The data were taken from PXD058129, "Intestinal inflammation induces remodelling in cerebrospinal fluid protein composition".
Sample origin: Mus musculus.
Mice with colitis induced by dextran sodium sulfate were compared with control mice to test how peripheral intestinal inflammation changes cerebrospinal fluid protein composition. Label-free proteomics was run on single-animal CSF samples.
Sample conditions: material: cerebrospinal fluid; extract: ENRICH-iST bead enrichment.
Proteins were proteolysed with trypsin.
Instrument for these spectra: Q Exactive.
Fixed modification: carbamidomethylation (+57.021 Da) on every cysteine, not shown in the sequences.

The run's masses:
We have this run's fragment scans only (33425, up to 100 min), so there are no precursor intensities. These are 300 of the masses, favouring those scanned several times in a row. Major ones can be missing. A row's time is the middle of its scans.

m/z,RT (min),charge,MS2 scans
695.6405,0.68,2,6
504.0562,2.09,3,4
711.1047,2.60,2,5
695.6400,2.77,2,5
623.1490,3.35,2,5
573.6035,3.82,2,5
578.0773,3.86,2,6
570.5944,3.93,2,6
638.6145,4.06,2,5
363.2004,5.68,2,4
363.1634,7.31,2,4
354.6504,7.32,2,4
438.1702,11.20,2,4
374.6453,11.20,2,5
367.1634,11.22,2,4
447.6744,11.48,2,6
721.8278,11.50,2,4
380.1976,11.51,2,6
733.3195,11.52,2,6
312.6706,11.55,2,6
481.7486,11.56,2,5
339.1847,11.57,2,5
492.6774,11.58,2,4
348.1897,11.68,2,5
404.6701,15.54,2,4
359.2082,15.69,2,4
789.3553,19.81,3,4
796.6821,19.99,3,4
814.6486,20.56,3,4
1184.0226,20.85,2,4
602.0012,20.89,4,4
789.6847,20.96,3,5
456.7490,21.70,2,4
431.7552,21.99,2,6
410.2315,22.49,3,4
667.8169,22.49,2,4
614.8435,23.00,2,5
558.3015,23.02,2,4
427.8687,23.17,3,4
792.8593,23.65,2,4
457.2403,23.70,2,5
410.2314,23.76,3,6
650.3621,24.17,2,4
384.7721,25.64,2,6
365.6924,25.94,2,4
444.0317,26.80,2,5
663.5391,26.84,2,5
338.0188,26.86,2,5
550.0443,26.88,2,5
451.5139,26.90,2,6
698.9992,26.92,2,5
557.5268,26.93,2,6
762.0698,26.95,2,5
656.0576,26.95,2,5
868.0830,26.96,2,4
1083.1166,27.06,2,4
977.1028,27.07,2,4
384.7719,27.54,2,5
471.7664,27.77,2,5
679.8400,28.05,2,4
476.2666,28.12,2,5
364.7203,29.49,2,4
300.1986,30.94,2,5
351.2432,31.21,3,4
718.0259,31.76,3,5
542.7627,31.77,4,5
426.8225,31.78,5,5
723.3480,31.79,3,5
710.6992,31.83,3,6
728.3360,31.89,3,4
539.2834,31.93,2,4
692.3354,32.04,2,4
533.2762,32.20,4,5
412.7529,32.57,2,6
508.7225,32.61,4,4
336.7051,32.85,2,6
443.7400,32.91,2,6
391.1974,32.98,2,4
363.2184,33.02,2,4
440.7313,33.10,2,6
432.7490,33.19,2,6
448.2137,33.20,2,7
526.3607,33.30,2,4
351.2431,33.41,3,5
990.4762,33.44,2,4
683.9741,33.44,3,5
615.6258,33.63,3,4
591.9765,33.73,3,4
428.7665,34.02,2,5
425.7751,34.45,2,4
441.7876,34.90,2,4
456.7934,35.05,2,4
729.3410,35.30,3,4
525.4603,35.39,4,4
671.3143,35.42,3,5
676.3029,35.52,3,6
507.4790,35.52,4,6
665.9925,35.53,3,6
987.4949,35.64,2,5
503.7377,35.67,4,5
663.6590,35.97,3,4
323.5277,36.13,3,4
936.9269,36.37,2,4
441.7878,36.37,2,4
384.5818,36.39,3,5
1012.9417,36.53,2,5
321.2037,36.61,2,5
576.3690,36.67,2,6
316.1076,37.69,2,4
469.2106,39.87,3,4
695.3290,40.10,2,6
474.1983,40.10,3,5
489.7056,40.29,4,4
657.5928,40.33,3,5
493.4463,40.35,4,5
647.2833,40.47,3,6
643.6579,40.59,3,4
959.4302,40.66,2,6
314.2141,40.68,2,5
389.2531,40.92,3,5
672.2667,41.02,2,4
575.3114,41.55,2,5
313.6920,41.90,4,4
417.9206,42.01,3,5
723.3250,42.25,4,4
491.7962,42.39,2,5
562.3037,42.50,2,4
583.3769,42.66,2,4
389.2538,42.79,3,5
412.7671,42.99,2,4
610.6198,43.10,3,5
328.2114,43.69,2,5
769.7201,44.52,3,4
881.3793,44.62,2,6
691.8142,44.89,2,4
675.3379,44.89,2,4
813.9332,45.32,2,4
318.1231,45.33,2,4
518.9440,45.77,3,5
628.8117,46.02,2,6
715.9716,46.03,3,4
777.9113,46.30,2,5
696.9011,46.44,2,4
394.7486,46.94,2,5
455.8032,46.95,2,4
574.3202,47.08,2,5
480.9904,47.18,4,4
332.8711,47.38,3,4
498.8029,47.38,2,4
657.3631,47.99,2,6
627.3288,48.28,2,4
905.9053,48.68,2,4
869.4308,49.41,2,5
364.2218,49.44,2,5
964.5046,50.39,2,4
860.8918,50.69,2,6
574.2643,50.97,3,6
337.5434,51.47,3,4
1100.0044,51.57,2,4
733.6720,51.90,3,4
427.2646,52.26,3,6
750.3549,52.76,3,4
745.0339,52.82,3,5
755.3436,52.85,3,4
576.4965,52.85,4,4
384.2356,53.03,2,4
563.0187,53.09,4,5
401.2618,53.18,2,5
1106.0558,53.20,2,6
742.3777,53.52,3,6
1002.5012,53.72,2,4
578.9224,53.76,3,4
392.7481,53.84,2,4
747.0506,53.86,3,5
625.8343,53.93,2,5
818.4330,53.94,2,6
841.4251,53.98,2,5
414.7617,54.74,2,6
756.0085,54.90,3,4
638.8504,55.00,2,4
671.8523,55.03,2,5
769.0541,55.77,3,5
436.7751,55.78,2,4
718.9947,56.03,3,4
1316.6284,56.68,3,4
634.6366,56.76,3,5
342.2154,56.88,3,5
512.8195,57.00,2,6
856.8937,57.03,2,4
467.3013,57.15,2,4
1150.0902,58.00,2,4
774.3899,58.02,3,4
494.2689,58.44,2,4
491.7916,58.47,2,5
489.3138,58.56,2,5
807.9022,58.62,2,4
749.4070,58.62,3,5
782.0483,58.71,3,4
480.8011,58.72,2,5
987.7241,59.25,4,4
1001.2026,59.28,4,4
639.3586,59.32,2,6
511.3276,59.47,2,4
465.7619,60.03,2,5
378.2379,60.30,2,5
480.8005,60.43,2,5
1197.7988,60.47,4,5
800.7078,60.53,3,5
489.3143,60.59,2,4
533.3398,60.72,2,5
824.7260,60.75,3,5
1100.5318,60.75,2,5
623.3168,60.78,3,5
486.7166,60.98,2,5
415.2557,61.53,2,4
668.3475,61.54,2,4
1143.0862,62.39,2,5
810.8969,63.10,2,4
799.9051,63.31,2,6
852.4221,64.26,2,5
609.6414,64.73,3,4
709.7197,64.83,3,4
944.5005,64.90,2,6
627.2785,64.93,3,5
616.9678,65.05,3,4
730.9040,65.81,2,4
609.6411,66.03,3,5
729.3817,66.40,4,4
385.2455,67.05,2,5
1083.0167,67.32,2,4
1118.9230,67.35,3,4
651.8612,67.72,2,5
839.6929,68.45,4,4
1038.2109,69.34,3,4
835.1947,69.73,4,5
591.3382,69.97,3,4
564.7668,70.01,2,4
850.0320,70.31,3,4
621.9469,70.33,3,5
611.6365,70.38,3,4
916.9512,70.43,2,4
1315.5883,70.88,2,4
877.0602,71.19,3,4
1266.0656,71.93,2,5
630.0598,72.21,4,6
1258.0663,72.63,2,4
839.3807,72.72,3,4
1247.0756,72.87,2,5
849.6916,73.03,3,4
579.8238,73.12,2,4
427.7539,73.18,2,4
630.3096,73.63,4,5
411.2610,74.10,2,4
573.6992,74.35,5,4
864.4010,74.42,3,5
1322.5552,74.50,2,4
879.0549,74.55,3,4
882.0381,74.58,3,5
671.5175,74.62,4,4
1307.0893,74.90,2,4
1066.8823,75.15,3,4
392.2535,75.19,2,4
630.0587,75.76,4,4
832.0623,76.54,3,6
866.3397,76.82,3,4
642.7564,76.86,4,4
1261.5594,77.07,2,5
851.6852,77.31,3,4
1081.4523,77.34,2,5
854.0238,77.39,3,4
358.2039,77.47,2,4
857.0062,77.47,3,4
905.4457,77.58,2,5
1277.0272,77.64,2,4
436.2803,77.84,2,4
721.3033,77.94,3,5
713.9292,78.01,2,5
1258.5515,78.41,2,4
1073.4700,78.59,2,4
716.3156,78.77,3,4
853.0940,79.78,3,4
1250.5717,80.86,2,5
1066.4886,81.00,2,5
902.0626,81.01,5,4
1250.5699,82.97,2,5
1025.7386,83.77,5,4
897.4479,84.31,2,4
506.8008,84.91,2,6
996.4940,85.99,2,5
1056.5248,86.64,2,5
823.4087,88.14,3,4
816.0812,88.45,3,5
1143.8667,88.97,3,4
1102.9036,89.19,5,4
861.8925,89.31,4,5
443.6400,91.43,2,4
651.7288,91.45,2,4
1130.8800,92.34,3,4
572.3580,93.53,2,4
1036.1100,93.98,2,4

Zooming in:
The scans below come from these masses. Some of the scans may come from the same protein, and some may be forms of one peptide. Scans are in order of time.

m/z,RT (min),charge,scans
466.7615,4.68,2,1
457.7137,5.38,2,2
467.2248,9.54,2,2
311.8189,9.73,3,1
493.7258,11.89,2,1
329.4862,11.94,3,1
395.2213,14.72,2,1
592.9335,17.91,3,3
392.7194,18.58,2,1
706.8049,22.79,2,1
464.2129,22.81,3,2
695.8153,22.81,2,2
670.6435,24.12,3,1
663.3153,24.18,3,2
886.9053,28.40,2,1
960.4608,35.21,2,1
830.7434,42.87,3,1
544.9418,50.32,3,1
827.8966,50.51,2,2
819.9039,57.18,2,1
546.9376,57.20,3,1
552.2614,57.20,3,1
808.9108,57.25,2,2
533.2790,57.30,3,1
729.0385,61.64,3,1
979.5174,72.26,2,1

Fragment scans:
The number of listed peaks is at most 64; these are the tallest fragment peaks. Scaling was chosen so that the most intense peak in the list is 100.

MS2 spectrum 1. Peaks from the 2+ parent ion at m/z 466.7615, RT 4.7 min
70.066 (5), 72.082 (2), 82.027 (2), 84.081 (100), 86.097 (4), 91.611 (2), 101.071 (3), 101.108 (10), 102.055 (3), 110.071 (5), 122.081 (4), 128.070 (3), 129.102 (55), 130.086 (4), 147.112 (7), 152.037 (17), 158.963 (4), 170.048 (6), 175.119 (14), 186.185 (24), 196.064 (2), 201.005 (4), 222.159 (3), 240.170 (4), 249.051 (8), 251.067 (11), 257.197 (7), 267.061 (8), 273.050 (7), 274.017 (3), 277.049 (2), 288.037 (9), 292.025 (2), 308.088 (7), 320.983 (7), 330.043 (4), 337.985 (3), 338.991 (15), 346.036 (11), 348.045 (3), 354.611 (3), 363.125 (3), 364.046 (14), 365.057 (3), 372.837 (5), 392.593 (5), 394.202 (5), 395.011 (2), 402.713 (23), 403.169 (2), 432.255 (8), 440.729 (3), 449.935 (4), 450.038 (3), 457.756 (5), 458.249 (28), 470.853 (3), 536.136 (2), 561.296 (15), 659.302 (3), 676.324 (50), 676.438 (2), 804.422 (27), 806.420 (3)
Top hit: KKDESVAR
Confidence: secure
What each peak is: 72.08 imm(V), 84.08 imm(K-NH3), 101.11 a1, 102.06 imm(E), 175.12 y1, 240.17 b2-NH3, 257.20 b2, 394.20 y7-NH3^2, 402.71 y7^2, 432.26 y4, 457.76 p-H2O^2, 458.25 p-NH3^2, 561.30 y5, 659.30 y6-NH3, 676.32 y6, 804.42 y7

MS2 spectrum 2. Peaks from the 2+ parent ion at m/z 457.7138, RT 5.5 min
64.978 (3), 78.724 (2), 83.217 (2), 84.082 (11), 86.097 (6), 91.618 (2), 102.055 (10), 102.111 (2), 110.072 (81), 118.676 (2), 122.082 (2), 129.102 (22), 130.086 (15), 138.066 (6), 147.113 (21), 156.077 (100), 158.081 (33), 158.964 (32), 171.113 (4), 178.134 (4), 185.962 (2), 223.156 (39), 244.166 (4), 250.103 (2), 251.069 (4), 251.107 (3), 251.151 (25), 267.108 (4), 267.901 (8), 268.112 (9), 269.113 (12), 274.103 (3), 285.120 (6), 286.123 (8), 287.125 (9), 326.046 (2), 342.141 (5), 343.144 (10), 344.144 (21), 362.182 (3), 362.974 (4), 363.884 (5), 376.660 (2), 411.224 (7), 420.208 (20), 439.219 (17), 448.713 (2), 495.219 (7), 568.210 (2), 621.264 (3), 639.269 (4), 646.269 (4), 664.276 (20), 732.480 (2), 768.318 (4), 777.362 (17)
Top hit: HIEDSGEK
Confidence: secure
What each peak is: 84.08 imm(K-NH3), 86.10 imm(L/I), 102.06 imm(E), 110.07 imm(H), 129.10 y1-H2O, 130.09 y1-NH3, 147.11 y1, 223.16 a2, 251.15 b2, 274.10 int(SGE), 362.18 b3-H2O, 420.21 y4, 448.71 p-H2O^2, 495.22 b4, 621.26 b6-H2O, 639.27 b6, 646.27 y6-H2O, 664.28 y6, 768.32 b7, 777.36 y7

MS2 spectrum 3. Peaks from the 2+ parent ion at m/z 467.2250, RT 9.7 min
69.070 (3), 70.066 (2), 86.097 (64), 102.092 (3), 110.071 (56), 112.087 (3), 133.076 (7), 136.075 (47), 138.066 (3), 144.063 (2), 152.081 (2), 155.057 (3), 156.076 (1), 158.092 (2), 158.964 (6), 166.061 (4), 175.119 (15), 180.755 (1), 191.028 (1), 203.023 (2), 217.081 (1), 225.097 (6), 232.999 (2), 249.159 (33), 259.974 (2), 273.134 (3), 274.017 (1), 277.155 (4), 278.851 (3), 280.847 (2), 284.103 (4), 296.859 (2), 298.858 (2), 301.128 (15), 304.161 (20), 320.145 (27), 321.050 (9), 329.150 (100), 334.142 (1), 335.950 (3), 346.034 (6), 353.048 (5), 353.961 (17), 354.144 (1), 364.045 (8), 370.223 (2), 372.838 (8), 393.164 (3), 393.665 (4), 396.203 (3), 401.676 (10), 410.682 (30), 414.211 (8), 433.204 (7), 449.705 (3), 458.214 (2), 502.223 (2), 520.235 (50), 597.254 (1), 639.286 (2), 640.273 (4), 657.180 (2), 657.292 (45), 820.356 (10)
Top hit: IYHSEER
Confidence: secure
What each peak is: 86.10 imm(L/I), 110.07 imm(H), 112.09 imm(R-NH3), 136.08 imm(Y), 158.09 y1-NH3, 175.12 y1, 217.08 int(SE), 225.10 int(HS), 249.16 a2, 273.13 int(YH-CO), 277.16 b2, 301.13 int(YH), 304.16 y2, 320.15 y5-H2O^2, 329.15 y5^2, 396.20 b3-H2O, 401.68 y6-H2O^2, 410.68 y6^2, 414.21 b3, 433.20 y3, 458.21 p-H2O^2, 502.22 y4-H2O, 520.24 y4, 639.29 y5-H2O, 640.27 y5-NH3, 657.29 y5, 820.36 y6

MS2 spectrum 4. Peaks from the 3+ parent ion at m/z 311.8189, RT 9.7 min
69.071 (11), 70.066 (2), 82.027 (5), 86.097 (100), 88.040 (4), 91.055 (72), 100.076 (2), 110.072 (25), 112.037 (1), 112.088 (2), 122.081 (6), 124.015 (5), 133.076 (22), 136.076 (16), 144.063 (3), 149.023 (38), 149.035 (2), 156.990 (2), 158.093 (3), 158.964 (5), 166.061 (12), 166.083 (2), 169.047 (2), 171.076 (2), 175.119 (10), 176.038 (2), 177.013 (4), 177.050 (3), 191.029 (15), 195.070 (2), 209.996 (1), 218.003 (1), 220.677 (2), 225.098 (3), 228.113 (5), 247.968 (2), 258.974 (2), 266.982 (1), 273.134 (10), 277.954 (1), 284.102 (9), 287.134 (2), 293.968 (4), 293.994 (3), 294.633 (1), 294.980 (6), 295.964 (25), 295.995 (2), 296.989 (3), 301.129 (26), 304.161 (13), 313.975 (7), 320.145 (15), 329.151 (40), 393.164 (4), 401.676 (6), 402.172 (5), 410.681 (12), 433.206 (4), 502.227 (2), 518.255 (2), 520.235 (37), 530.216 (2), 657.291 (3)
Same neutral mass as scan 3, in a different charge state and at about the same time. The peaks in common include scan 3's y1, y2, y3, y4, y5, y5^2 and y6^2.
Top hit: IYHSEER
Confidence: secure
What each peak is: 86.10 imm(L/I), 110.07 imm(H), 112.09 imm(R-NH3), 136.08 imm(Y), 158.09 y1-NH3, 175.12 y1, 225.10 int(HS), 273.13 int(YH-CO), 287.13 y2-NH3, 301.13 int(YH), 304.16 y2, 320.15 y5-H2O^2, 329.15 y5^2, 401.68 y6-H2O^2, 402.17 y6-NH3^2, 410.68 y6^2, 433.21 y3, 502.23 y4-H2O, 520.24 y4, 657.29 y5

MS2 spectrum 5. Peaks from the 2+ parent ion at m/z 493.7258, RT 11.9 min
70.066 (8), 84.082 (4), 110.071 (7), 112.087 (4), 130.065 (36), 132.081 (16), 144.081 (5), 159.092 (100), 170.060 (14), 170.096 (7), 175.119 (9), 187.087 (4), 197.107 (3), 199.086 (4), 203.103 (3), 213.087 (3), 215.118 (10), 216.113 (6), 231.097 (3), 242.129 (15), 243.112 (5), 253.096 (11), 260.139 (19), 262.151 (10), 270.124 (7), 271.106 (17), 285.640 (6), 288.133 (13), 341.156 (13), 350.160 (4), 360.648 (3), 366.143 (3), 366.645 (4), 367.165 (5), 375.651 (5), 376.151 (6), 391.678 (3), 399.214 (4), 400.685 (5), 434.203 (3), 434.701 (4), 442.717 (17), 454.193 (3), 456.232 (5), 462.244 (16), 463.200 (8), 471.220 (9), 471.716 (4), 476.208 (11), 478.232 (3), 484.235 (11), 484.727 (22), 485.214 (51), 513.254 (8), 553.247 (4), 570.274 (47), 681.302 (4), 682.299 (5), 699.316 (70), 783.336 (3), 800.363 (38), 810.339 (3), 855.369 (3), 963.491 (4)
Top hit: WTEGGGHSR
Confidence: secure
What each peak is: 110.07 imm(H), 112.09 imm(R-NH3), 159.09 imm(W), 175.12 y1, 203.10 int(TE-CO), 213.09 int(TE-H2O), 231.10 int(TE), 260.14 a2, 262.15 y2, 270.12 b2-H2O, 285.64 y6^2, 288.13 b2, 341.16 y7-H2O^2, 350.16 y7^2, 391.68 y8-H2O^2, 399.21 y3, 400.69 y8^2, 456.23 y4, 485.21 p-NH3^2, 513.25 y5, 553.25 y6-NH3, 570.27 y6, 681.30 y7-H2O, 699.32 y7, 783.34 y8-NH3, 800.36 y8

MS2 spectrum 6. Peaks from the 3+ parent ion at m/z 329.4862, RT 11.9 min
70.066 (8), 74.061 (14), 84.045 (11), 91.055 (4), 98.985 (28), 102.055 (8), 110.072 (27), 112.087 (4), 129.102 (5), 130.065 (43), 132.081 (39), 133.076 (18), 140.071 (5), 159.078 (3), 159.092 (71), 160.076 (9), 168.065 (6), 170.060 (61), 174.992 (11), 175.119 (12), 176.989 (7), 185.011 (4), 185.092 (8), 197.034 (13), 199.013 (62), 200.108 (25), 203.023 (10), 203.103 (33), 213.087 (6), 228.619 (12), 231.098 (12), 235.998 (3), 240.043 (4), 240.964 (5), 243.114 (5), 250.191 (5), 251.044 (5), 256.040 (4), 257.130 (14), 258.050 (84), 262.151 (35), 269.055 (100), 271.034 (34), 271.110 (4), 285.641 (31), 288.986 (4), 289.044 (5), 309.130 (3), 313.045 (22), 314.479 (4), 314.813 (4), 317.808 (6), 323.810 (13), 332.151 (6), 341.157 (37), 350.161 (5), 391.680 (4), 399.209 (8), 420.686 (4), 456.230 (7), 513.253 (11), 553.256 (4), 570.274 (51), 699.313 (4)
The same neutral mass as scan 5, at another charge and at about the same time. The peaks in common include that scan's y2, y3, y4, y5, y6, y6^2, y7 and y7^2.
Top hit: WTEGGGHSR
Confidence: secure
What each peak is: 74.06 imm(T), 84.05 imm(E-H2O), 102.06 imm(E), 110.07 imm(H), 112.09 imm(R-NH3), 159.09 imm(W), 175.12 y1, 200.11 y3^2, 228.62 y4^2, 257.13 y5^2, 262.15 y2, 285.64 y6^2, 309.13 int(GGGH), 323.81 p-NH3^3, 341.16 y7-H2O^2, 350.16 y7^2, 391.68 y8-H2O^2, 399.21 y3, 456.23 y4, 513.25 y5, 570.27 y6, 699.31 y7

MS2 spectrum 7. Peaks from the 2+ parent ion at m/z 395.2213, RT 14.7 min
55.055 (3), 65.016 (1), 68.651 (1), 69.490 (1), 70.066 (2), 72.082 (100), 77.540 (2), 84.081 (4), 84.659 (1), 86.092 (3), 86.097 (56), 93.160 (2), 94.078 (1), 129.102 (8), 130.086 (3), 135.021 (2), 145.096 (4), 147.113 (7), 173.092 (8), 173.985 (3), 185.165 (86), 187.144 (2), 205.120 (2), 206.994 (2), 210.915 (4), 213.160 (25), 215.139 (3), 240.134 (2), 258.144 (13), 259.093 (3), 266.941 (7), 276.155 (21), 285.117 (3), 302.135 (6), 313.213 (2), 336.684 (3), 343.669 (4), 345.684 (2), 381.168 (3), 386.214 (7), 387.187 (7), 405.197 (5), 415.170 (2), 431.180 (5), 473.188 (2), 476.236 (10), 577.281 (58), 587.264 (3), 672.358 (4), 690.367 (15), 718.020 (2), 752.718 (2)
Top hit: VLTAEEK
Confidence: secure
What each peak is: 72.08 imm(V), 84.08 imm(K-NH3), 86.10 imm(L/I), 129.10 y1-H2O, 130.09 y1-NH3, 145.10 int(TA-CO), 147.11 y1, 173.09 int(TA), 185.17 a2, 187.14 int(LT-CO), 213.16 b2, 215.14 int(LT), 258.14 y2-H2O, 259.09 int(EE), 276.16 y2, 302.14 int(TAE), 336.68 y6-H2O^2, 345.68 y6^2, 386.21 p-H2O^2, 387.19 y3-H2O, 405.20 y3, 431.18 int(TAEE), 476.24 y4, 577.28 y5, 672.36 y6-H2O, 690.37 y6

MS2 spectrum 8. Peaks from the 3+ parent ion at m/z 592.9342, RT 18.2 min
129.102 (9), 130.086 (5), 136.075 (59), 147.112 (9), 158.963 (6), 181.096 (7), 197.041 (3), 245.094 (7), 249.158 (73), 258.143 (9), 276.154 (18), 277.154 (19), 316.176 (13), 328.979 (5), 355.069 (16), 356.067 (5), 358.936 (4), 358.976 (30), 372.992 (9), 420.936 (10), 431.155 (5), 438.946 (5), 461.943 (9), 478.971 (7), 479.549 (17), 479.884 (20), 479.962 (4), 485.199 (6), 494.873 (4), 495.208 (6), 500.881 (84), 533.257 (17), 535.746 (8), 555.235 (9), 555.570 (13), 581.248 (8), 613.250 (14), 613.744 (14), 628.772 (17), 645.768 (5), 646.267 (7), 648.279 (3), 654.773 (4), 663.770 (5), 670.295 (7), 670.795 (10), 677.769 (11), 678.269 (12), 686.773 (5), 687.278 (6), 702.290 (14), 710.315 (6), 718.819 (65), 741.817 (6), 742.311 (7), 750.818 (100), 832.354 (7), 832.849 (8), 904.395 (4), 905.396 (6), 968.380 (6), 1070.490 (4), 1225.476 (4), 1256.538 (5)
Top hit: IYPM(ox)GEHREDAGEEK
Confidence: secure
What each peak is: 129.10 y1-H2O, 130.09 y1-NH3, 136.08 imm(Y), 147.11 y1, 245.09 int(PM(ox)), 249.16 a2, 258.14 y2-H2O, 276.15 y2, 277.15 b2, 431.16 int(PM(ox)GE), 500.88 y13^3, 533.26 y5, 535.75 y9^2, 555.24 y14^3, 555.57 y14^3 13C, 628.77 y11^2, 648.28 y6, 670.30 y12-CH4SO^2, 670.80 y12-CH4SO^2 13C, 702.29 y12^2, 718.82 y13-CH4SO^2, 741.82 y13-H2O^2, 742.31 b13-H2O^2, 750.82 y13^2, 832.35 y14^2, 832.85 y14^2 13C, 1070.49 y9, 1256.54 y11

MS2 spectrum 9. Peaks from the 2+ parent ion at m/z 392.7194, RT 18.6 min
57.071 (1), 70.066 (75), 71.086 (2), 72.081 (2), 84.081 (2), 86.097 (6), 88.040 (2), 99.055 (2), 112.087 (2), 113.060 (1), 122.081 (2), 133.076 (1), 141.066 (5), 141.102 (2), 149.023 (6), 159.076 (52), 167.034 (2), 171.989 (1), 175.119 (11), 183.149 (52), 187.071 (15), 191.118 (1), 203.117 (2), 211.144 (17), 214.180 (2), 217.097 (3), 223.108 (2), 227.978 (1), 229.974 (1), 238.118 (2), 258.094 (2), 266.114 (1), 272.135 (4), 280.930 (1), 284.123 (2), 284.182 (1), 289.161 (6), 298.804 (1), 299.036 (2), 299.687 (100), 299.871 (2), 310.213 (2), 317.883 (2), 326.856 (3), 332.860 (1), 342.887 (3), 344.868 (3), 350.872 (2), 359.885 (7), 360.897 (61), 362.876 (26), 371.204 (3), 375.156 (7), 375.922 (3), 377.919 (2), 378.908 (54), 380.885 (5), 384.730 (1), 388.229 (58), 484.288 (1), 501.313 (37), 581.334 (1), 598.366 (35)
Top hit: DAPIVNR
Confidence: secure
What each peak is: 70.07 imm(P), 72.08 imm(V), 86.10 imm(L/I), 88.04 a1, 112.09 imm(R-NH3), 159.08 a2, 175.12 y1, 183.15 int(PI-CO), 187.07 b2, 211.14 int(PI), 266.11 b3-H2O, 272.14 y2-NH3, 284.12 b3, 289.16 y2, 299.69 y5^2, 310.21 int(PIV), 371.20 y3-NH3, 388.23 y3, 484.29 y4-NH3, 501.31 y4, 581.33 y5-NH3, 598.37 y5

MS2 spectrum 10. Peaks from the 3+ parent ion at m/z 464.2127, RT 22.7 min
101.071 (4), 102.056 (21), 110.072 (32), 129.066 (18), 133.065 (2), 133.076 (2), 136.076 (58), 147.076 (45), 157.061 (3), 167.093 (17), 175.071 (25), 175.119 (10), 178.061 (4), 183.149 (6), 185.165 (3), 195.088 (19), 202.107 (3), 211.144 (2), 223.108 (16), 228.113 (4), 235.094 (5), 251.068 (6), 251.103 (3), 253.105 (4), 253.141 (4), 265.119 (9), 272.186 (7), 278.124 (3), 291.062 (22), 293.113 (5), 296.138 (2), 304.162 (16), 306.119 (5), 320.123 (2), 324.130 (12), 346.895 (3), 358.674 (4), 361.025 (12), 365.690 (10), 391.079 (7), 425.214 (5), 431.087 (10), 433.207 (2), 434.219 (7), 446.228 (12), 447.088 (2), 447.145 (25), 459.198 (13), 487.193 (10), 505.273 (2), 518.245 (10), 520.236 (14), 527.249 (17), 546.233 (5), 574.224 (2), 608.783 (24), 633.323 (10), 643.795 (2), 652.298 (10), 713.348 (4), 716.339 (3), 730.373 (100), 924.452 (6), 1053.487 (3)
Top hit: SSYEGHPLSEER
Confidence: secure
What each peak is: 102.06 imm(E), 110.07 imm(H), 136.08 imm(Y), 147.08 a2, 157.06 b2-H2O, 167.09 int(GH-CO), 175.07 b2, 175.12 y1, 183.15 int(PL-CO), 195.09 int(GH), 211.14 int(PL), 223.11 int(SY-CO), 251.10 int(SY), 265.12 int(YE-CO), 293.11 int(YE), 304.16 y2, 306.12 int(EGH-H2O), 320.12 b3-H2O, 324.13 int(EGH), 365.69 y6^2, 425.21 y7-H2O^2, 433.21 y3, 434.22 y7^2, 487.19 int(YEGH), 518.25 y9-H2O^2, 520.24 y4, 527.25 y9^2, 608.78 y10^2, 633.32 y5, 652.30 y11^2, 713.35 y6-NH3, 730.37 y6, 924.45 y8, 1053.49 y9

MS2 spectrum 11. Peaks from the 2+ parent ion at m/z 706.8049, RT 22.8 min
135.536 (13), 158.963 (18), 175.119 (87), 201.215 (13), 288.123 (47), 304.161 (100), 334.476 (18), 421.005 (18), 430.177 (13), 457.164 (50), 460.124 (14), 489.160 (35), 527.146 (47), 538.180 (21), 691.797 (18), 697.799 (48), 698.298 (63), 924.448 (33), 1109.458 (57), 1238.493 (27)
Top hit: not identified

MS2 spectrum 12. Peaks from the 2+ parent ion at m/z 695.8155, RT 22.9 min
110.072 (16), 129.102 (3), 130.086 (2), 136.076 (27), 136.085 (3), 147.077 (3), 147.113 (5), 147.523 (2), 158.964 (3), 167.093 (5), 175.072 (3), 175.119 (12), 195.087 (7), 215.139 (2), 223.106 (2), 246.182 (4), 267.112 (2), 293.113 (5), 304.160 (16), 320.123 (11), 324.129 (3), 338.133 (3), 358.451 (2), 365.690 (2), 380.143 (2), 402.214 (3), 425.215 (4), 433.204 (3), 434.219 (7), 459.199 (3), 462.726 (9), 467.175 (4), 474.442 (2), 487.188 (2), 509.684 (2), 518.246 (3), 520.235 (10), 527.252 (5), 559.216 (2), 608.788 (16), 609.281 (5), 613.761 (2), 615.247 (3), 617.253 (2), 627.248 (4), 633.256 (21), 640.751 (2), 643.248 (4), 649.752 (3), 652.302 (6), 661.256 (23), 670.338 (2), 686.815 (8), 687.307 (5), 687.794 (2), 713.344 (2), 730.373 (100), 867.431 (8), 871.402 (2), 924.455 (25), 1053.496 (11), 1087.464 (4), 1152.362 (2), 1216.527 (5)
The same neutral mass as scan 10, in a different charge state and at about the same time. Recurring here: scan 10's y6, y6^2, y7^2, y8, y9, y9^2, y10^2 and y11^2.
Top hit: SSYEGHPLSEER
Confidence: secure
What each peak is: 110.07 imm(H), 136.08 imm(Y), 147.08 a2, 167.09 int(GH-CO), 175.07 b2, 175.12 y1, 195.09 int(GH), 293.11 int(YE), 304.16 y2, 320.12 b3-H2O, 324.13 int(EGH), 338.13 b3, 365.69 y6^2, 380.14 int(SYE), 425.22 y7-H2O^2, 433.20 y3, 434.22 y7^2, 462.73 y8^2, 467.18 b4, 518.25 y9-H2O^2, 520.24 y4, 527.25 y9^2, 608.79 y10^2, 643.25 b6-H2O, 652.30 y11^2, 661.26 b6, 686.82 p-H2O^2, 687.31 p-NH3^2, 713.34 y6-NH3, 730.37 y6, 867.43 y7, 871.40 b8, 924.46 y8, 1053.50 y9, 1087.46 b10, 1216.53 b11

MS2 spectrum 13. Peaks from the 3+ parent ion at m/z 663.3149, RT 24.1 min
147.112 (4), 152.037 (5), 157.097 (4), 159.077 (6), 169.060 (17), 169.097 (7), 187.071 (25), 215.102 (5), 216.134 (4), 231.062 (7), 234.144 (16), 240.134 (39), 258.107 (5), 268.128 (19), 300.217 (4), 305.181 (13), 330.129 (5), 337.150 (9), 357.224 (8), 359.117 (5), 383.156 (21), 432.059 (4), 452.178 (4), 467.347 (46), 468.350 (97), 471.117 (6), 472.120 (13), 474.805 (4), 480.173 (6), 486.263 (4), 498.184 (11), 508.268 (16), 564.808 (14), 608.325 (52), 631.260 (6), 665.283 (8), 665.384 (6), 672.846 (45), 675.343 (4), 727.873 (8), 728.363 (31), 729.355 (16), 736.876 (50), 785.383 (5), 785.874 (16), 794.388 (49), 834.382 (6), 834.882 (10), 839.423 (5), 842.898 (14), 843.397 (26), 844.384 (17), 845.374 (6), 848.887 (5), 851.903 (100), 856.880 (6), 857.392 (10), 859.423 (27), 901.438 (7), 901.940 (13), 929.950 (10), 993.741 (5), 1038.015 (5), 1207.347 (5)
Top hit: EGVDDQESLRPSNQQASK
Confidence: secure
What each peak is: 147.11 y1, 157.10 int(GV), 159.08 a2, 169.06 b2-H2O, 187.07 b2, 215.10 int(VD), 216.13 y2-H2O, 231.06 int(DD), 234.14 y2, 258.11 int(QE), 268.13 b3-H2O, 305.18 y3, 330.13 int(VDD), 357.22 int(SLR), 359.12 int(DDQ), 383.16 b4-H2O, 498.18 b5-H2O, 508.27 y9^2, 564.81 y10^2, 608.33 y11^2, 672.85 y12^2, 675.34 y6, 727.87 y13-H2O^2, 728.36 y13-NH3^2, 736.88 y13^2, 785.38 y14-H2O^2, 785.87 y14-NH3^2, 794.39 y14^2, 842.90 y15-H2O^2, 843.40 y15-NH3^2, 851.90 y15^2, 859.42 y8, 901.44 y16^2, 901.94 y16^2 13C, 929.95 y17^2

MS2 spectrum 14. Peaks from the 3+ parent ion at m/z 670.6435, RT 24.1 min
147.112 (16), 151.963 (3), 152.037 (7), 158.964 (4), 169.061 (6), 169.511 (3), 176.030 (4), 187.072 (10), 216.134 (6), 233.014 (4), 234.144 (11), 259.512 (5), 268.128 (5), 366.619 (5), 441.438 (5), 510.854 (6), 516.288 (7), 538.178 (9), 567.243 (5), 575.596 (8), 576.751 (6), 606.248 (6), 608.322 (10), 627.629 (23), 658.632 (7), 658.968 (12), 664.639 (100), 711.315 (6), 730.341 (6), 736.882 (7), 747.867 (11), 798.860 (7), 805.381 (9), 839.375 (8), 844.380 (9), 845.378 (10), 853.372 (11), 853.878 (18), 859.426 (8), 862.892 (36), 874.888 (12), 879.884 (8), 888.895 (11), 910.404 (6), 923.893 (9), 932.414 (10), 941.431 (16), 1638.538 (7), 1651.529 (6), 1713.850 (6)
Against scan 13, the neutral mass is about 21.99 Da heavier. Recurring here: scan 13's b2, y1, y2, y8, y11^2 and y13^2. Shifted by that mass, divided by the ion's charge: scan 13's y14^2 to 805.38, y15^2 to 862.89.
Top hit: EGVDDQESLRPSNQQASK + a sodium ion in place of a proton (+21.982 Da) (site open)
Confidence: probable
What each peak is: 147.11 y1, 169.06 b2-H2O, 187.07 b2, 216.13 y2-H2O, 234.14 y2, 268.13 b3-H2O, 538.18 b5, 567.24 b10-H2O^2, 575.60 y15^3, 608.32 y11^2, 627.63 y17^3, 664.64 p-H2O^3, 736.88 y13^2, 805.38 y14^2, 844.38 b15-H2O^2, 853.37 b15^2, 853.88 y15-H2O^2, 859.43 y8, 862.89 y15^2, 879.88 b16-H2O^2, 888.90 b16^2, 923.89 b17-NH3^2, 932.41 b17^2

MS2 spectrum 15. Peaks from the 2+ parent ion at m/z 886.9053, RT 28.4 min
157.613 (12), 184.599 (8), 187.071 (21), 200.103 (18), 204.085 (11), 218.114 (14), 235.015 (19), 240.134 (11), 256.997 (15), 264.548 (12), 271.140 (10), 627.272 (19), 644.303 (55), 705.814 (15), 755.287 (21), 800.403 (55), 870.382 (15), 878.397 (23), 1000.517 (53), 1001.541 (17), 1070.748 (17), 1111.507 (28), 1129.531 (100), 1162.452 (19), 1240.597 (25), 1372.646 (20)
Top hit: EGVDDQESLRPSNQQA
Confidence: probable
What each peak is: 187.07 b2, 200.10 y2-H2O, 218.11 y2, 627.27 y6-NH3, 644.30 y6, 705.81 b13-NH3^2, 755.29 b7-H2O, 800.40 y7, 878.40 p-NH3^2, 1000.52 y9, 1111.51 b10-H2O, 1240.60 y11-NH3, 1372.65 y12

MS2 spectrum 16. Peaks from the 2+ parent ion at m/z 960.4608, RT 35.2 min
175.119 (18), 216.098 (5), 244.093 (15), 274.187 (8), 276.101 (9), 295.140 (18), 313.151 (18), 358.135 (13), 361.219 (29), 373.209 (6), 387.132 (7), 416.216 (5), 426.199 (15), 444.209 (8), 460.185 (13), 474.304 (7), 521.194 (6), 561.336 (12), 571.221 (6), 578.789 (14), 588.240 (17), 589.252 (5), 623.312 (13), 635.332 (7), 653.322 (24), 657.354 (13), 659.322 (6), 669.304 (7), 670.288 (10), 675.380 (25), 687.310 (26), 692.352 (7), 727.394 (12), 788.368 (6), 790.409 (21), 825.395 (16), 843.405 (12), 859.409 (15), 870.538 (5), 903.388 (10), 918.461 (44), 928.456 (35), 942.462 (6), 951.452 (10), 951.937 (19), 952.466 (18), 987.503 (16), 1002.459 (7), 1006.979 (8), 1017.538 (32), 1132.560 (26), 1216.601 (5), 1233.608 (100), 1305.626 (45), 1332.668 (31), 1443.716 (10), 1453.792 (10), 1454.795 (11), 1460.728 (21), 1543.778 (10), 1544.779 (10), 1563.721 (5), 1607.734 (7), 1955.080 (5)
Top hit: PSQM(ox)QVTDVQDNSISVR
Confidence: secure
What each peak is: 175.12 y1, 216.10 int(SQ), 244.09 int(QD), 274.19 y2, 276.10 int(QM(ox)), 295.14 b3-H2O, 313.15 b3, 358.14 int(QDN), 361.22 y3, 444.21 int(QVTD), 460.19 b4, 474.30 y4, 561.34 y5, 571.22 b5-NH3, 588.24 b5, 623.31 b6-CH4SO, 659.32 a6, 669.30 b6-H2O, 670.29 b6-NH3, 675.38 y6, 687.31 b6, 788.37 b7, 790.41 y7, 859.41 y15-H2O^2, 903.39 b8, 918.46 y8, 928.46 p-CH4SO^2, 951.45 p-H2O^2, 951.94 p-NH3^2, 1002.46 b9, 1017.54 y9, 1132.56 y10, 1216.60 y11-NH3, 1233.61 y11, 1332.67 y12, 1443.72 y13-NH3, 1460.73 y13, 1543.78 y14-CH4SO, 1544.78 y14-CH4SO 13C

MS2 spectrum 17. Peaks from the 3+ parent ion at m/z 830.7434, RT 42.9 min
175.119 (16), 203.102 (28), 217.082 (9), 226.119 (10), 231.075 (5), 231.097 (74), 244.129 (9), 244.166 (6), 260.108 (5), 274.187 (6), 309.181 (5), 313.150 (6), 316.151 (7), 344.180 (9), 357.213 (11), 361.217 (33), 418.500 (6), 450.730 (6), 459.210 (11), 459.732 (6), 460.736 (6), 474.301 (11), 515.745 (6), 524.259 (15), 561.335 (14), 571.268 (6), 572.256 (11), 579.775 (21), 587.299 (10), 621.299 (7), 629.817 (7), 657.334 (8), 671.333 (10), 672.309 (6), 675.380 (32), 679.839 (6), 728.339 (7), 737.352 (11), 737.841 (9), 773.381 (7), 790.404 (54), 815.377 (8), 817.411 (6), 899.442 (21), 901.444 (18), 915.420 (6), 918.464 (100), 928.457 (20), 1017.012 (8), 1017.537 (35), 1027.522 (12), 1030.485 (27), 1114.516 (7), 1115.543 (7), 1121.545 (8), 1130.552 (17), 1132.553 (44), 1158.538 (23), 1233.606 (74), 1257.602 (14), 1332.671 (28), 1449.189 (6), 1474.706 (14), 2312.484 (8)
Against scan 16, the neutral mass is about 570.30 Da heavier. Shared peaks include that scan's y5, y6, y7, y8, y9, y10, y11 and y12. Moved by the same mass: scan 16's b4 to 1030.49 (b9 here), b5 to 1158.54 (b10 here), b6 to 1257.60 (b11 here).
Top hit: TEIDKPSQMQVTDVQDNSISVR
Confidence: secure
What each peak is: 175.12 y1, 203.10 a2, 217.08 int(TD), 231.10 b2, 244.13 int(DK), 260.11 int(QM), 274.19 y2, 313.15 int(PSQ), 316.15 int(VTD), 344.18 b3, 357.21 int(IDK), 361.22 y3, 450.73 y8-H2O^2, 459.21 b4, 459.73 y8^2, 474.30 y4, 515.75 b9^2, 561.34 y5, 571.27 b10-NH3^2, 579.78 b10^2, 587.30 b5, 675.38 y6, 679.84 b12^2, 728.34 b13-H2O^2, 737.35 b13^2, 773.38 y7-NH3, 790.40 y7, 899.44 b8, 901.44 y8-NH3, 918.46 y8, 1017.54 y9, 1030.49 b9, 1115.54 y10-NH3, 1121.55 y20-H2O^2, 1130.55 y20^2, 1132.55 y10, 1158.54 b10, 1233.61 y11, 1257.60 b11, 1332.67 y12

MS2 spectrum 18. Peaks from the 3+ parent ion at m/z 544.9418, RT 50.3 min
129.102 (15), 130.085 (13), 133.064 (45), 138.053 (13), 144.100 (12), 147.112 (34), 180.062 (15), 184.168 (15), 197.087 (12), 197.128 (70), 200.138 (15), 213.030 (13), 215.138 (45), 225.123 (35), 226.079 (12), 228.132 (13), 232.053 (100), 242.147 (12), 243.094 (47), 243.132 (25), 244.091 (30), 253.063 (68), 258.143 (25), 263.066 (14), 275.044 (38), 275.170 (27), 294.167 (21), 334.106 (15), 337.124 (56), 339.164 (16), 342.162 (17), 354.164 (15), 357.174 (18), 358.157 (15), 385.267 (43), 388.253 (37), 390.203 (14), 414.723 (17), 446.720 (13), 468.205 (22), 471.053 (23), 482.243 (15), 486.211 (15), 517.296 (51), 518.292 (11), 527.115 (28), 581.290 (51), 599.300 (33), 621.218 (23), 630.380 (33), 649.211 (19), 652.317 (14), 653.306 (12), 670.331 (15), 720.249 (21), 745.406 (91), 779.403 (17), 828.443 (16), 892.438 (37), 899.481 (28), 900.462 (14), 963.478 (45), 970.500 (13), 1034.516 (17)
Top hit: ELENLAAM(ox)DLELQK
Confidence: secure
What each peak is: 129.10 y1-H2O, 130.09 y1-NH3, 147.11 y1, 200.14 int(NL-CO), 215.14 a2, 225.12 b2-H2O, 226.08 int(EN-H2O), 228.13 int(NL), 242.15 int(LQ), 243.13 b2, 244.09 int(EN), 258.14 y2-NH3, 275.17 y2, 334.11 int(AM(ox)D), 339.16 int(LEN-H2O), 354.16 b3-H2O, 357.17 int(LEN), 358.16 int(DLE), 388.25 y3, 414.72 y7-CH4SO^2, 446.72 y7^2, 468.21 b4-H2O, 482.24 y8^2, 517.30 y4, 581.29 b5-H2O, 599.30 b5, 630.38 y5, 653.31 b6-NH3, 670.33 b6, 745.41 y6, 828.44 y7-CH4SO, 892.44 y7, 899.48 y8-CH4SO, 963.48 y8, 1034.52 y9

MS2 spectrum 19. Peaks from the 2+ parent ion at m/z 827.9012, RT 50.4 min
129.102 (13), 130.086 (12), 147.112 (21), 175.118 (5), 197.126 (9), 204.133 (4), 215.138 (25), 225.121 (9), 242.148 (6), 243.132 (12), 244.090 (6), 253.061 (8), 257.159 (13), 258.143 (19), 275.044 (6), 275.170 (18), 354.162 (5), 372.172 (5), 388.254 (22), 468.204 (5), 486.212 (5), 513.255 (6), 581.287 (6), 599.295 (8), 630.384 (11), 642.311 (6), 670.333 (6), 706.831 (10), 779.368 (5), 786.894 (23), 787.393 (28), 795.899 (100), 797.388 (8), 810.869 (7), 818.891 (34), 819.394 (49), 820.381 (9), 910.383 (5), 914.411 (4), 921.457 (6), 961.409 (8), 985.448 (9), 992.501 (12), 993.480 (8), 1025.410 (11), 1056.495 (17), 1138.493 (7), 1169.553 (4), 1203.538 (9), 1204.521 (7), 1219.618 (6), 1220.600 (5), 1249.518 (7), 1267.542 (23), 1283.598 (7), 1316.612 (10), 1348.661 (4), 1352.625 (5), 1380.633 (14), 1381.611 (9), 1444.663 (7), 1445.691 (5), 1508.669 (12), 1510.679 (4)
Relative to scan 18, this peptide measures about 21.98 Da heavier. Shared peaks include that scan's b2, b5, b6, y1, y2, y3 and y5. Moved by the same mass: that scan's y7 to 914.41, y8 to 985.45, y9 to 1056.50.
Top hit: ELENLAAM(ox)DLELQK plus a sodium ion in place of a proton (+21.982 Da), site not determined
Confidence: probable
What each peak is: 129.10 y1-H2O, 130.09 y1-NH3, 147.11 y1, 215.14 a2, 225.12 b2-H2O, 242.15 int(LQ), 243.13 b2, 244.09 int(EN), 257.16 y2-H2O, 258.14 y2-NH3, 275.17 y2, 354.16 b3-H2O, 372.17 b3, 388.25 y3, 468.20 b4-H2O, 486.21 b4, 581.29 b5-H2O, 599.30 b5, 630.38 y5, 642.31 y11^2, 670.33 b6, 706.83 y12^2, 795.90 p-CH4SO^2, 818.89 p-H2O^2, 819.39 p-NH3^2, 914.41 y7, 921.46 y8-CH4SO, 961.41 b9-CH4SO, 985.45 y8, 1025.41 b9, 1056.50 y9, 1138.49 b10, 1169.55 y10, 1203.54 b11-CH4SO, 1219.62 y11-CH4SO, 1249.52 b11-H2O, 1267.54 b11, 1283.60 y11, 1316.61 b12-CH4SO, 1348.66 y12-CH4SO, 1352.63 a12, 1380.63 b12, 1508.67 b13

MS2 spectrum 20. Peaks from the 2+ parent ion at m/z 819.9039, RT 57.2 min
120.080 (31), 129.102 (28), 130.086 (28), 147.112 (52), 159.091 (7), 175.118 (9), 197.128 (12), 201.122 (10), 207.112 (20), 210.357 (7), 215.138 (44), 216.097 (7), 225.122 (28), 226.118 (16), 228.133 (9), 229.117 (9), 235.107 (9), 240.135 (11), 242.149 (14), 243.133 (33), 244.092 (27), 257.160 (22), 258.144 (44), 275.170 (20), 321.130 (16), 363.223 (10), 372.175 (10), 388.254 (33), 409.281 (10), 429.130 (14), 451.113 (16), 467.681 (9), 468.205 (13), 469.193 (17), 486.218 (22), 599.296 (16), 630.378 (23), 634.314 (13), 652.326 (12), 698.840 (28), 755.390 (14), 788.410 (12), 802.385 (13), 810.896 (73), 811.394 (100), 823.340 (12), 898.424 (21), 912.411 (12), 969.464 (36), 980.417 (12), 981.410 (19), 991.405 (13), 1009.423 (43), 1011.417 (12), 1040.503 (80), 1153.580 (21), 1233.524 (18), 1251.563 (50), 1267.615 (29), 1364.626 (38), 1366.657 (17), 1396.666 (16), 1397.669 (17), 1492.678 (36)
Against scan 19, the neutral mass is about 15.99 Da lighter. The peaks in common include that scan's b2, b3, b4, b5, y1, y2, y3 and y5. Moved by the same mass: that scan's b9 to 1009.42, b11 to 1251.56, b12 to 1364.63, b13 to 1492.68, y7 to 898.42.
Top hit: ELENLAAMDLELQK with a sodium ion in place of a proton (+21.982 Da) (unlocalised)
Confidence: probable
What each peak is: 129.10 y1-H2O, 130.09 y1-NH3, 147.11 y1, 215.14 a2, 216.10 int(EN-CO), 225.12 b2-H2O, 228.13 int(NL), 242.15 int(LQ), 243.13 b2, 244.09 int(EN), 257.16 y2-H2O, 258.14 y2-NH3, 275.17 y2, 372.18 b3, 388.25 y3, 468.21 b4-H2O, 469.19 b4-NH3, 486.22 b4, 599.30 b5, 630.38 y5, 634.31 y11^2, 652.33 b6-H2O, 698.84 y12^2, 755.39 y13^2, 810.90 p-H2O^2, 811.39 p-NH3^2, 898.42 y7, 969.46 y8, 991.41 b9-H2O, 1009.42 b9, 1040.50 y9, 1153.58 y10, 1233.52 b11-H2O, 1251.56 b11, 1267.62 y11, 1364.63 b12, 1396.67 y12, 1397.67 y12 13C, 1492.68 b13

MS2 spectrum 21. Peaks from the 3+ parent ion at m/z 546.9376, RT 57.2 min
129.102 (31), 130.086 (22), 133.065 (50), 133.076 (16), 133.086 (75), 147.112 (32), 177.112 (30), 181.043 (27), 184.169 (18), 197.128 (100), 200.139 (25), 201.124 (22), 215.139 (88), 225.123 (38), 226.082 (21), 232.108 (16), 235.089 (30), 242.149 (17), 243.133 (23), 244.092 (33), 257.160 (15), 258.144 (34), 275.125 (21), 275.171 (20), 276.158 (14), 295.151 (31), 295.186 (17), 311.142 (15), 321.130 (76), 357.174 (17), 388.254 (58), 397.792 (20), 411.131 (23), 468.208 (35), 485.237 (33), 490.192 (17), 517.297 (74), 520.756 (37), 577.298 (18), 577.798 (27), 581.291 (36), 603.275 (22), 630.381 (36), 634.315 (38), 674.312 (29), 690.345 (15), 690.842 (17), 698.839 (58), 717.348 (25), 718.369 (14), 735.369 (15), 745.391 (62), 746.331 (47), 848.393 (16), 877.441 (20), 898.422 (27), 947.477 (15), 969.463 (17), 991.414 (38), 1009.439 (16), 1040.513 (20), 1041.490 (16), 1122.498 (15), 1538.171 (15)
Same neutral mass as scan 20, at another charge and at about the same time. Shared peaks include scan 20's y2, y3, y5, y7, y8, y9, y11^2 and y12^2.
Top hit: ELENLAAMDLELQK with a sodium ion in place of a proton (+21.982 Da); the site is not settled
Confidence: probable
What each peak is: 129.10 y1-H2O, 130.09 y1-NH3, 147.11 y1, 215.14 a2, 225.12 b2-H2O, 226.08 int(EN-H2O), 242.15 int(LQ), 243.13 b2, 244.09 int(EN), 257.16 y2-H2O, 258.14 y2-NH3, 275.17 y2, 357.17 int(LEN), 388.25 y3, 411.13 int(AAMD(na)), 468.21 b4-H2O, 485.24 y8^2, 517.30 y4, 520.76 y9^2, 577.30 y10^2, 581.29 b5-H2O, 630.38 y5, 634.32 y11^2, 698.84 y12^2, 898.42 y7, 969.46 y8, 991.41 b9-H2O, 1009.44 b9, 1040.51 y9, 1122.50 b10

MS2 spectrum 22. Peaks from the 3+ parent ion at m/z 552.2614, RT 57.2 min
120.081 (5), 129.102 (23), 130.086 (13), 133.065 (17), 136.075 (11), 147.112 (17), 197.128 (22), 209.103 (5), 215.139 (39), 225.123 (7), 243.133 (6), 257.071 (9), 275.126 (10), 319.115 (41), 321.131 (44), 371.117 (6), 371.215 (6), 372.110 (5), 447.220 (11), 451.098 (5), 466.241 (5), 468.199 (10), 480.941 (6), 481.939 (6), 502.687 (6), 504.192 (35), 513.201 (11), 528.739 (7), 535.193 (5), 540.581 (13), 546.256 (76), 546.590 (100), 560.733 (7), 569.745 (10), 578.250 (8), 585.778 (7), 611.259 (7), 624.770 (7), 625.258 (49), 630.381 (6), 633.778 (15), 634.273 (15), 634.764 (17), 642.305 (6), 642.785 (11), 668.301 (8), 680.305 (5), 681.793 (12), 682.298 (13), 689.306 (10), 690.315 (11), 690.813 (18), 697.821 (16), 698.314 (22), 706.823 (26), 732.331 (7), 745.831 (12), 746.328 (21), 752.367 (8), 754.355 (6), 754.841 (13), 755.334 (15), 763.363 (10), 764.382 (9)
Top hit: ELENLAAMDLELQK with a calcium ion in place of two protons (+37.947 Da); the site is not settled
Confidence: outside chance
What each peak is: 129.10 y1-H2O, 130.09 y1-NH3, 147.11 y1, 215.14 a2, 225.12 b2-H2O, 243.13 b2, 528.74 y9^2, 546.26 p-H2O^3, 546.59 p-NH3^3, 630.38 y5, 642.31 y11^2, 697.82 y12-H2O^2, 698.31 y12-NH3^2, 706.82 y12^2, 754.36 y13-H2O^2, 763.36 y13^2

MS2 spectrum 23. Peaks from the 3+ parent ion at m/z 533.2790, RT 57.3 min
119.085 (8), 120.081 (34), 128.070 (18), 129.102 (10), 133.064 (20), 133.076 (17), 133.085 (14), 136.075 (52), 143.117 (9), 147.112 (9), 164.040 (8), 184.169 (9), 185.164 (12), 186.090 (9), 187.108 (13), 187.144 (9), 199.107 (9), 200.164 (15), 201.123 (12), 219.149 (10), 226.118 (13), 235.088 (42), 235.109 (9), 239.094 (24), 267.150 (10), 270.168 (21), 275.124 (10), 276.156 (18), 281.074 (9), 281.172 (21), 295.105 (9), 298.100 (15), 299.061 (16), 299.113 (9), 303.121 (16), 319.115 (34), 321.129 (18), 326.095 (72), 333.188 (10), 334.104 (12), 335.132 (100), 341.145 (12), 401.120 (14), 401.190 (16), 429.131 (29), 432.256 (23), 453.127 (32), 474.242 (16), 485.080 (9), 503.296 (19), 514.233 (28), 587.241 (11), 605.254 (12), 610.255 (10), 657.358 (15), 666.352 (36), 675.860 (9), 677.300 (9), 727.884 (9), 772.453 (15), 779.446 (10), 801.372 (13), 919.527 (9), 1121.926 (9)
Top hit: PGADYTITLYAVTGR
Confidence: secure
What each peak is: 136.08 imm(Y), 226.12 b3, 333.19 y3, 341.15 b4, 432.26 y4, 503.30 y5, 587.24 b6-H2O, 605.25 b6, 666.35 y6, 779.45 y7, 801.37 b8-H2O

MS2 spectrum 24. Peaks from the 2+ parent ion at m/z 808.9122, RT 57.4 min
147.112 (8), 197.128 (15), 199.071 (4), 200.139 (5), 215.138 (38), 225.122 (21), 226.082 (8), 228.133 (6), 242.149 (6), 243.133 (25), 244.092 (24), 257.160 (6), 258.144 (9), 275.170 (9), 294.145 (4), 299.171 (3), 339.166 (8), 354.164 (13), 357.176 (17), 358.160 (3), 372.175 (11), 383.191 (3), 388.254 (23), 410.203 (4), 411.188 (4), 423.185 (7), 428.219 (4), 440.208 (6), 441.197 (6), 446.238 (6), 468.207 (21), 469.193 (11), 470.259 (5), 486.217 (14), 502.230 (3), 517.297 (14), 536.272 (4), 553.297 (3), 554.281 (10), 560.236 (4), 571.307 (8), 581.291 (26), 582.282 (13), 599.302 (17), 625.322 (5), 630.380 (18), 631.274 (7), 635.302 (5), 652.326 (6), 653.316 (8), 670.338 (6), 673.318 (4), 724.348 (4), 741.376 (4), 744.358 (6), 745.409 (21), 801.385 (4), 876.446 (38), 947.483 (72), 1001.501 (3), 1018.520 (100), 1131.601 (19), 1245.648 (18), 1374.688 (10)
Relative to scan 18, the neutral mass is about 15.99 Da lighter. The peaks in common include that scan's b5, b6, y1, y2, y3, y4, y5 and y6. Shifted by that mass: scan 18's y7 to 876.45, y8 to 947.48, y9 to 1018.52.
Top hit: ELENLAAMDLELQK
Confidence: secure
What each peak is: 147.11 y1, 200.14 int(NL-CO), 215.14 a2, 225.12 b2-H2O, 226.08 int(EN-H2O), 228.13 int(NL), 242.15 int(LQ), 243.13 b2, 244.09 int(EN), 257.16 y2-H2O, 258.14 y2-NH3, 275.17 y2, 299.17 int(NLA), 339.17 int(LEN-H2O), 354.16 b3-H2O, 357.18 int(LEN), 358.16 int(DLE), 372.18 b3, 388.25 y3, 468.21 b4-H2O, 469.19 b4-NH3, 470.26 int(LENL), 486.22 b4, 517.30 y4, 571.31 a5, 581.29 b5-H2O, 599.30 b5, 630.38 y5, 652.33 b6-H2O, 653.32 b6-NH3, 670.34 b6, 724.35 b7-NH3, 741.38 b7, 745.41 y6, 876.45 y7, 947.48 y8, 1001.50 y9-NH3, 1018.52 y9, 1131.60 y10, 1245.65 y11, 1374.69 y12

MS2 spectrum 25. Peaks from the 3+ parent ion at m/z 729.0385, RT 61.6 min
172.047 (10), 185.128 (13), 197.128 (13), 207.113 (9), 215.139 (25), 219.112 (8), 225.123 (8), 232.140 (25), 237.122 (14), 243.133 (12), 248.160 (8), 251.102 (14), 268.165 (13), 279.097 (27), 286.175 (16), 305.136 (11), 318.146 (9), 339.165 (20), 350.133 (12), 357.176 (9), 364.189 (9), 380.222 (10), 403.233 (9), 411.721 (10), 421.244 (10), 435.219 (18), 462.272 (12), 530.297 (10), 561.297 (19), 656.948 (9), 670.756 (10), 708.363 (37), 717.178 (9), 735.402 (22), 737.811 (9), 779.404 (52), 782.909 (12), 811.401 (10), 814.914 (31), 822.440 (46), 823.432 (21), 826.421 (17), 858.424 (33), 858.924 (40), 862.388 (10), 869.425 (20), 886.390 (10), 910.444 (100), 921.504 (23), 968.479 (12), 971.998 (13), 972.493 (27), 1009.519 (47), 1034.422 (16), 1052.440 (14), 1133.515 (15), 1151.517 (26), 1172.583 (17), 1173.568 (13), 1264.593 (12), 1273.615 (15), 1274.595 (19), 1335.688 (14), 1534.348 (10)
Top hit: EINLSPDSSSVIVSGLM(ox)VATK with a sodium ion in place of a proton (+21.982 Da); the site is not settled
Confidence: probable
What each peak is: 215.14 a2, 225.12 b2-H2O, 243.13 b2, 248.16 y2, 318.15 int(GLM(ox)), 339.17 b3-H2O, 357.18 b3, 411.72 y8^2, 735.40 y7, 782.91 y16-CH4SO^2, 814.91 y16^2, 822.44 y8, 858.42 y17^2, 858.92 y17^2 13C, 921.50 y9, 972.00 y19^2, 972.49 y19^2 13C, 1034.42 b10-H2O, 1052.44 b10, 1133.52 b11-H2O, 1151.52 b11, 1264.59 b12

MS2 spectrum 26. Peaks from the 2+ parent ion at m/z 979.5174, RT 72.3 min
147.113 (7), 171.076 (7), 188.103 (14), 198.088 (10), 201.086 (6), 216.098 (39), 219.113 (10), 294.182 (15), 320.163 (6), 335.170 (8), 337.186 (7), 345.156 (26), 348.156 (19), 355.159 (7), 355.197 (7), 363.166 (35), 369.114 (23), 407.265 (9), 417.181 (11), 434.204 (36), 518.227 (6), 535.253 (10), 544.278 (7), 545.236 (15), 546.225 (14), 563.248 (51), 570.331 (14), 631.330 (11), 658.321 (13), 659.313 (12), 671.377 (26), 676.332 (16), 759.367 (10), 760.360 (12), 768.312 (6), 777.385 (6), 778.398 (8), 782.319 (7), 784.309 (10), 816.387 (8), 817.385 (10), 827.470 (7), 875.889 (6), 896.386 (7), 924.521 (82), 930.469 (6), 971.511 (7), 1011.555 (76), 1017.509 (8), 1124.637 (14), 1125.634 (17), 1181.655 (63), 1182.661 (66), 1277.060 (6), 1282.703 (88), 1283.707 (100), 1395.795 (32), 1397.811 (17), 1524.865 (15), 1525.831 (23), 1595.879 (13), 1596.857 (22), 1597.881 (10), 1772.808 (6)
Top hit: NTFAEITGLSPGVTYLFK
Confidence: secure
What each peak is: 147.11 y1, 188.10 a2, 198.09 b2-H2O, 201.09 int(AE), 216.10 b2, 219.11 int(FA), 294.18 y2, 320.16 int(TFA), 335.17 a3, 345.16 b3-H2O, 348.16 int(FAE), 355.20 int(GLSP), 363.17 b3, 407.27 y3, 417.18 b4-NH3, 434.20 b4, 535.25 a5, 545.24 b5-H2O, 546.23 b5-NH3, 563.25 b5, 570.33 y4, 658.32 b6-H2O, 659.31 b6-NH3, 671.38 y5, 676.33 b6, 759.37 b7-H2O, 760.36 b7-NH3, 777.39 b7, 816.39 b8-H2O, 817.39 b8-NH3, 827.47 y7, 924.52 y8, 930.47 b9-NH3, 1011.56 y9, 1124.64 y10, 1125.63 y10 13C, 1181.66 y11, 1182.66 y11 13C, 1282.70 y12, 1283.71 y12 13C, 1395.80 y13, 1595.88 y15

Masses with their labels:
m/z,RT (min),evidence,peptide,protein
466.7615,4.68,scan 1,KKDESVAR,Chgb
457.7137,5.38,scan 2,HIEDSGEK,Chgb
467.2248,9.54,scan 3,IYHSEER,Chgb
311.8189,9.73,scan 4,IYHSEER,Chgb
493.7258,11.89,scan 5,WTEGGGHSR,Chgb
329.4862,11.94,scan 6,WTEGGGHSR,Chgb
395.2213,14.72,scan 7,VLTAEEK,Chgb (or a close relative)
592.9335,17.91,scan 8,IYPM(ox)GEHREDAGEEK,Chgb
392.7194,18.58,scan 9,DAPIVNR,Fn1
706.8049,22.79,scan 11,no label,-
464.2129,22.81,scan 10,SSYEGHPLSEER,Chgb
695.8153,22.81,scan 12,SSYEGHPLSEER,Chgb
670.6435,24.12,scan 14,"EGVDDQESLRPSNQQASK and a sodium ion in place of a proton (+21.982 Da), position not fixed by the fragments",Chgb
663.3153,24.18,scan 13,EGVDDQESLRPSNQQASK,Chgb
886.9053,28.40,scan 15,EGVDDQESLRPSNQQA,Chgb
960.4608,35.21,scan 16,PSQM(ox)QVTDVQDNSISVR,Fn1
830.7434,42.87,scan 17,TEIDKPSQMQVTDVQDNSISVR,Fn1
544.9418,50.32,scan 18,ELENLAAM(ox)DLELQK,Chgb
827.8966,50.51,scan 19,"ELENLAAM(ox)DLELQK and a sodium ion in place of a proton (+21.982 Da), position not fixed by the fragments",Chgb
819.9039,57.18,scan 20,ELENLAAMDLELQK with a sodium ion in place of a proton (+21.982 Da) (unlocalised),Chgb
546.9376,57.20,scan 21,"ELENLAAMDLELQK and a sodium ion in place of a proton (+21.982 Da), position not fixed by the fragments",Chgb
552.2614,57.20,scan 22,ELENLAAMDLELQK with a calcium ion in place of two protons (+37.947 Da); the site is not settled (only a guess),"Chgb, if the peptide is right"
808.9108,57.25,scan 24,ELENLAAMDLELQK,Chgb
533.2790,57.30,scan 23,PGADYTITLYAVTGR,Fn1
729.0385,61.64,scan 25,EINLSPDSSSVIVSGLM(ox)VATK with a sodium ion in place of a proton (+21.982 Da); the site is not settled,Fn1
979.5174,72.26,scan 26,NTFAEITGLSPGVTYLFK,Fn1

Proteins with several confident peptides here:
- Scans 1, 2, 3, 4, 5, 6, 7, 8, 10, 12, 13, 14, 15, 18, 19, 20, 21 and 24: 10 peptides of Secretogranin-1 (Chgb, P16014). These scans cover residues 122-148, 152-158, 170-184, 186-193, 208-215, 300-311, 647-653 and 655-668 of its 677 residues. 1 of the peptides could also come from a close relative. Scan 22 may belong here too.
- Scans 9, 16, 17, 23, 25 and 26: 6 peptides of Fibronectin (Fn1, P11276). These scans cover residues 958-975, 1162-1168, 1600-1614, 1630-1651 and 1857-1877 of its 2477 residues.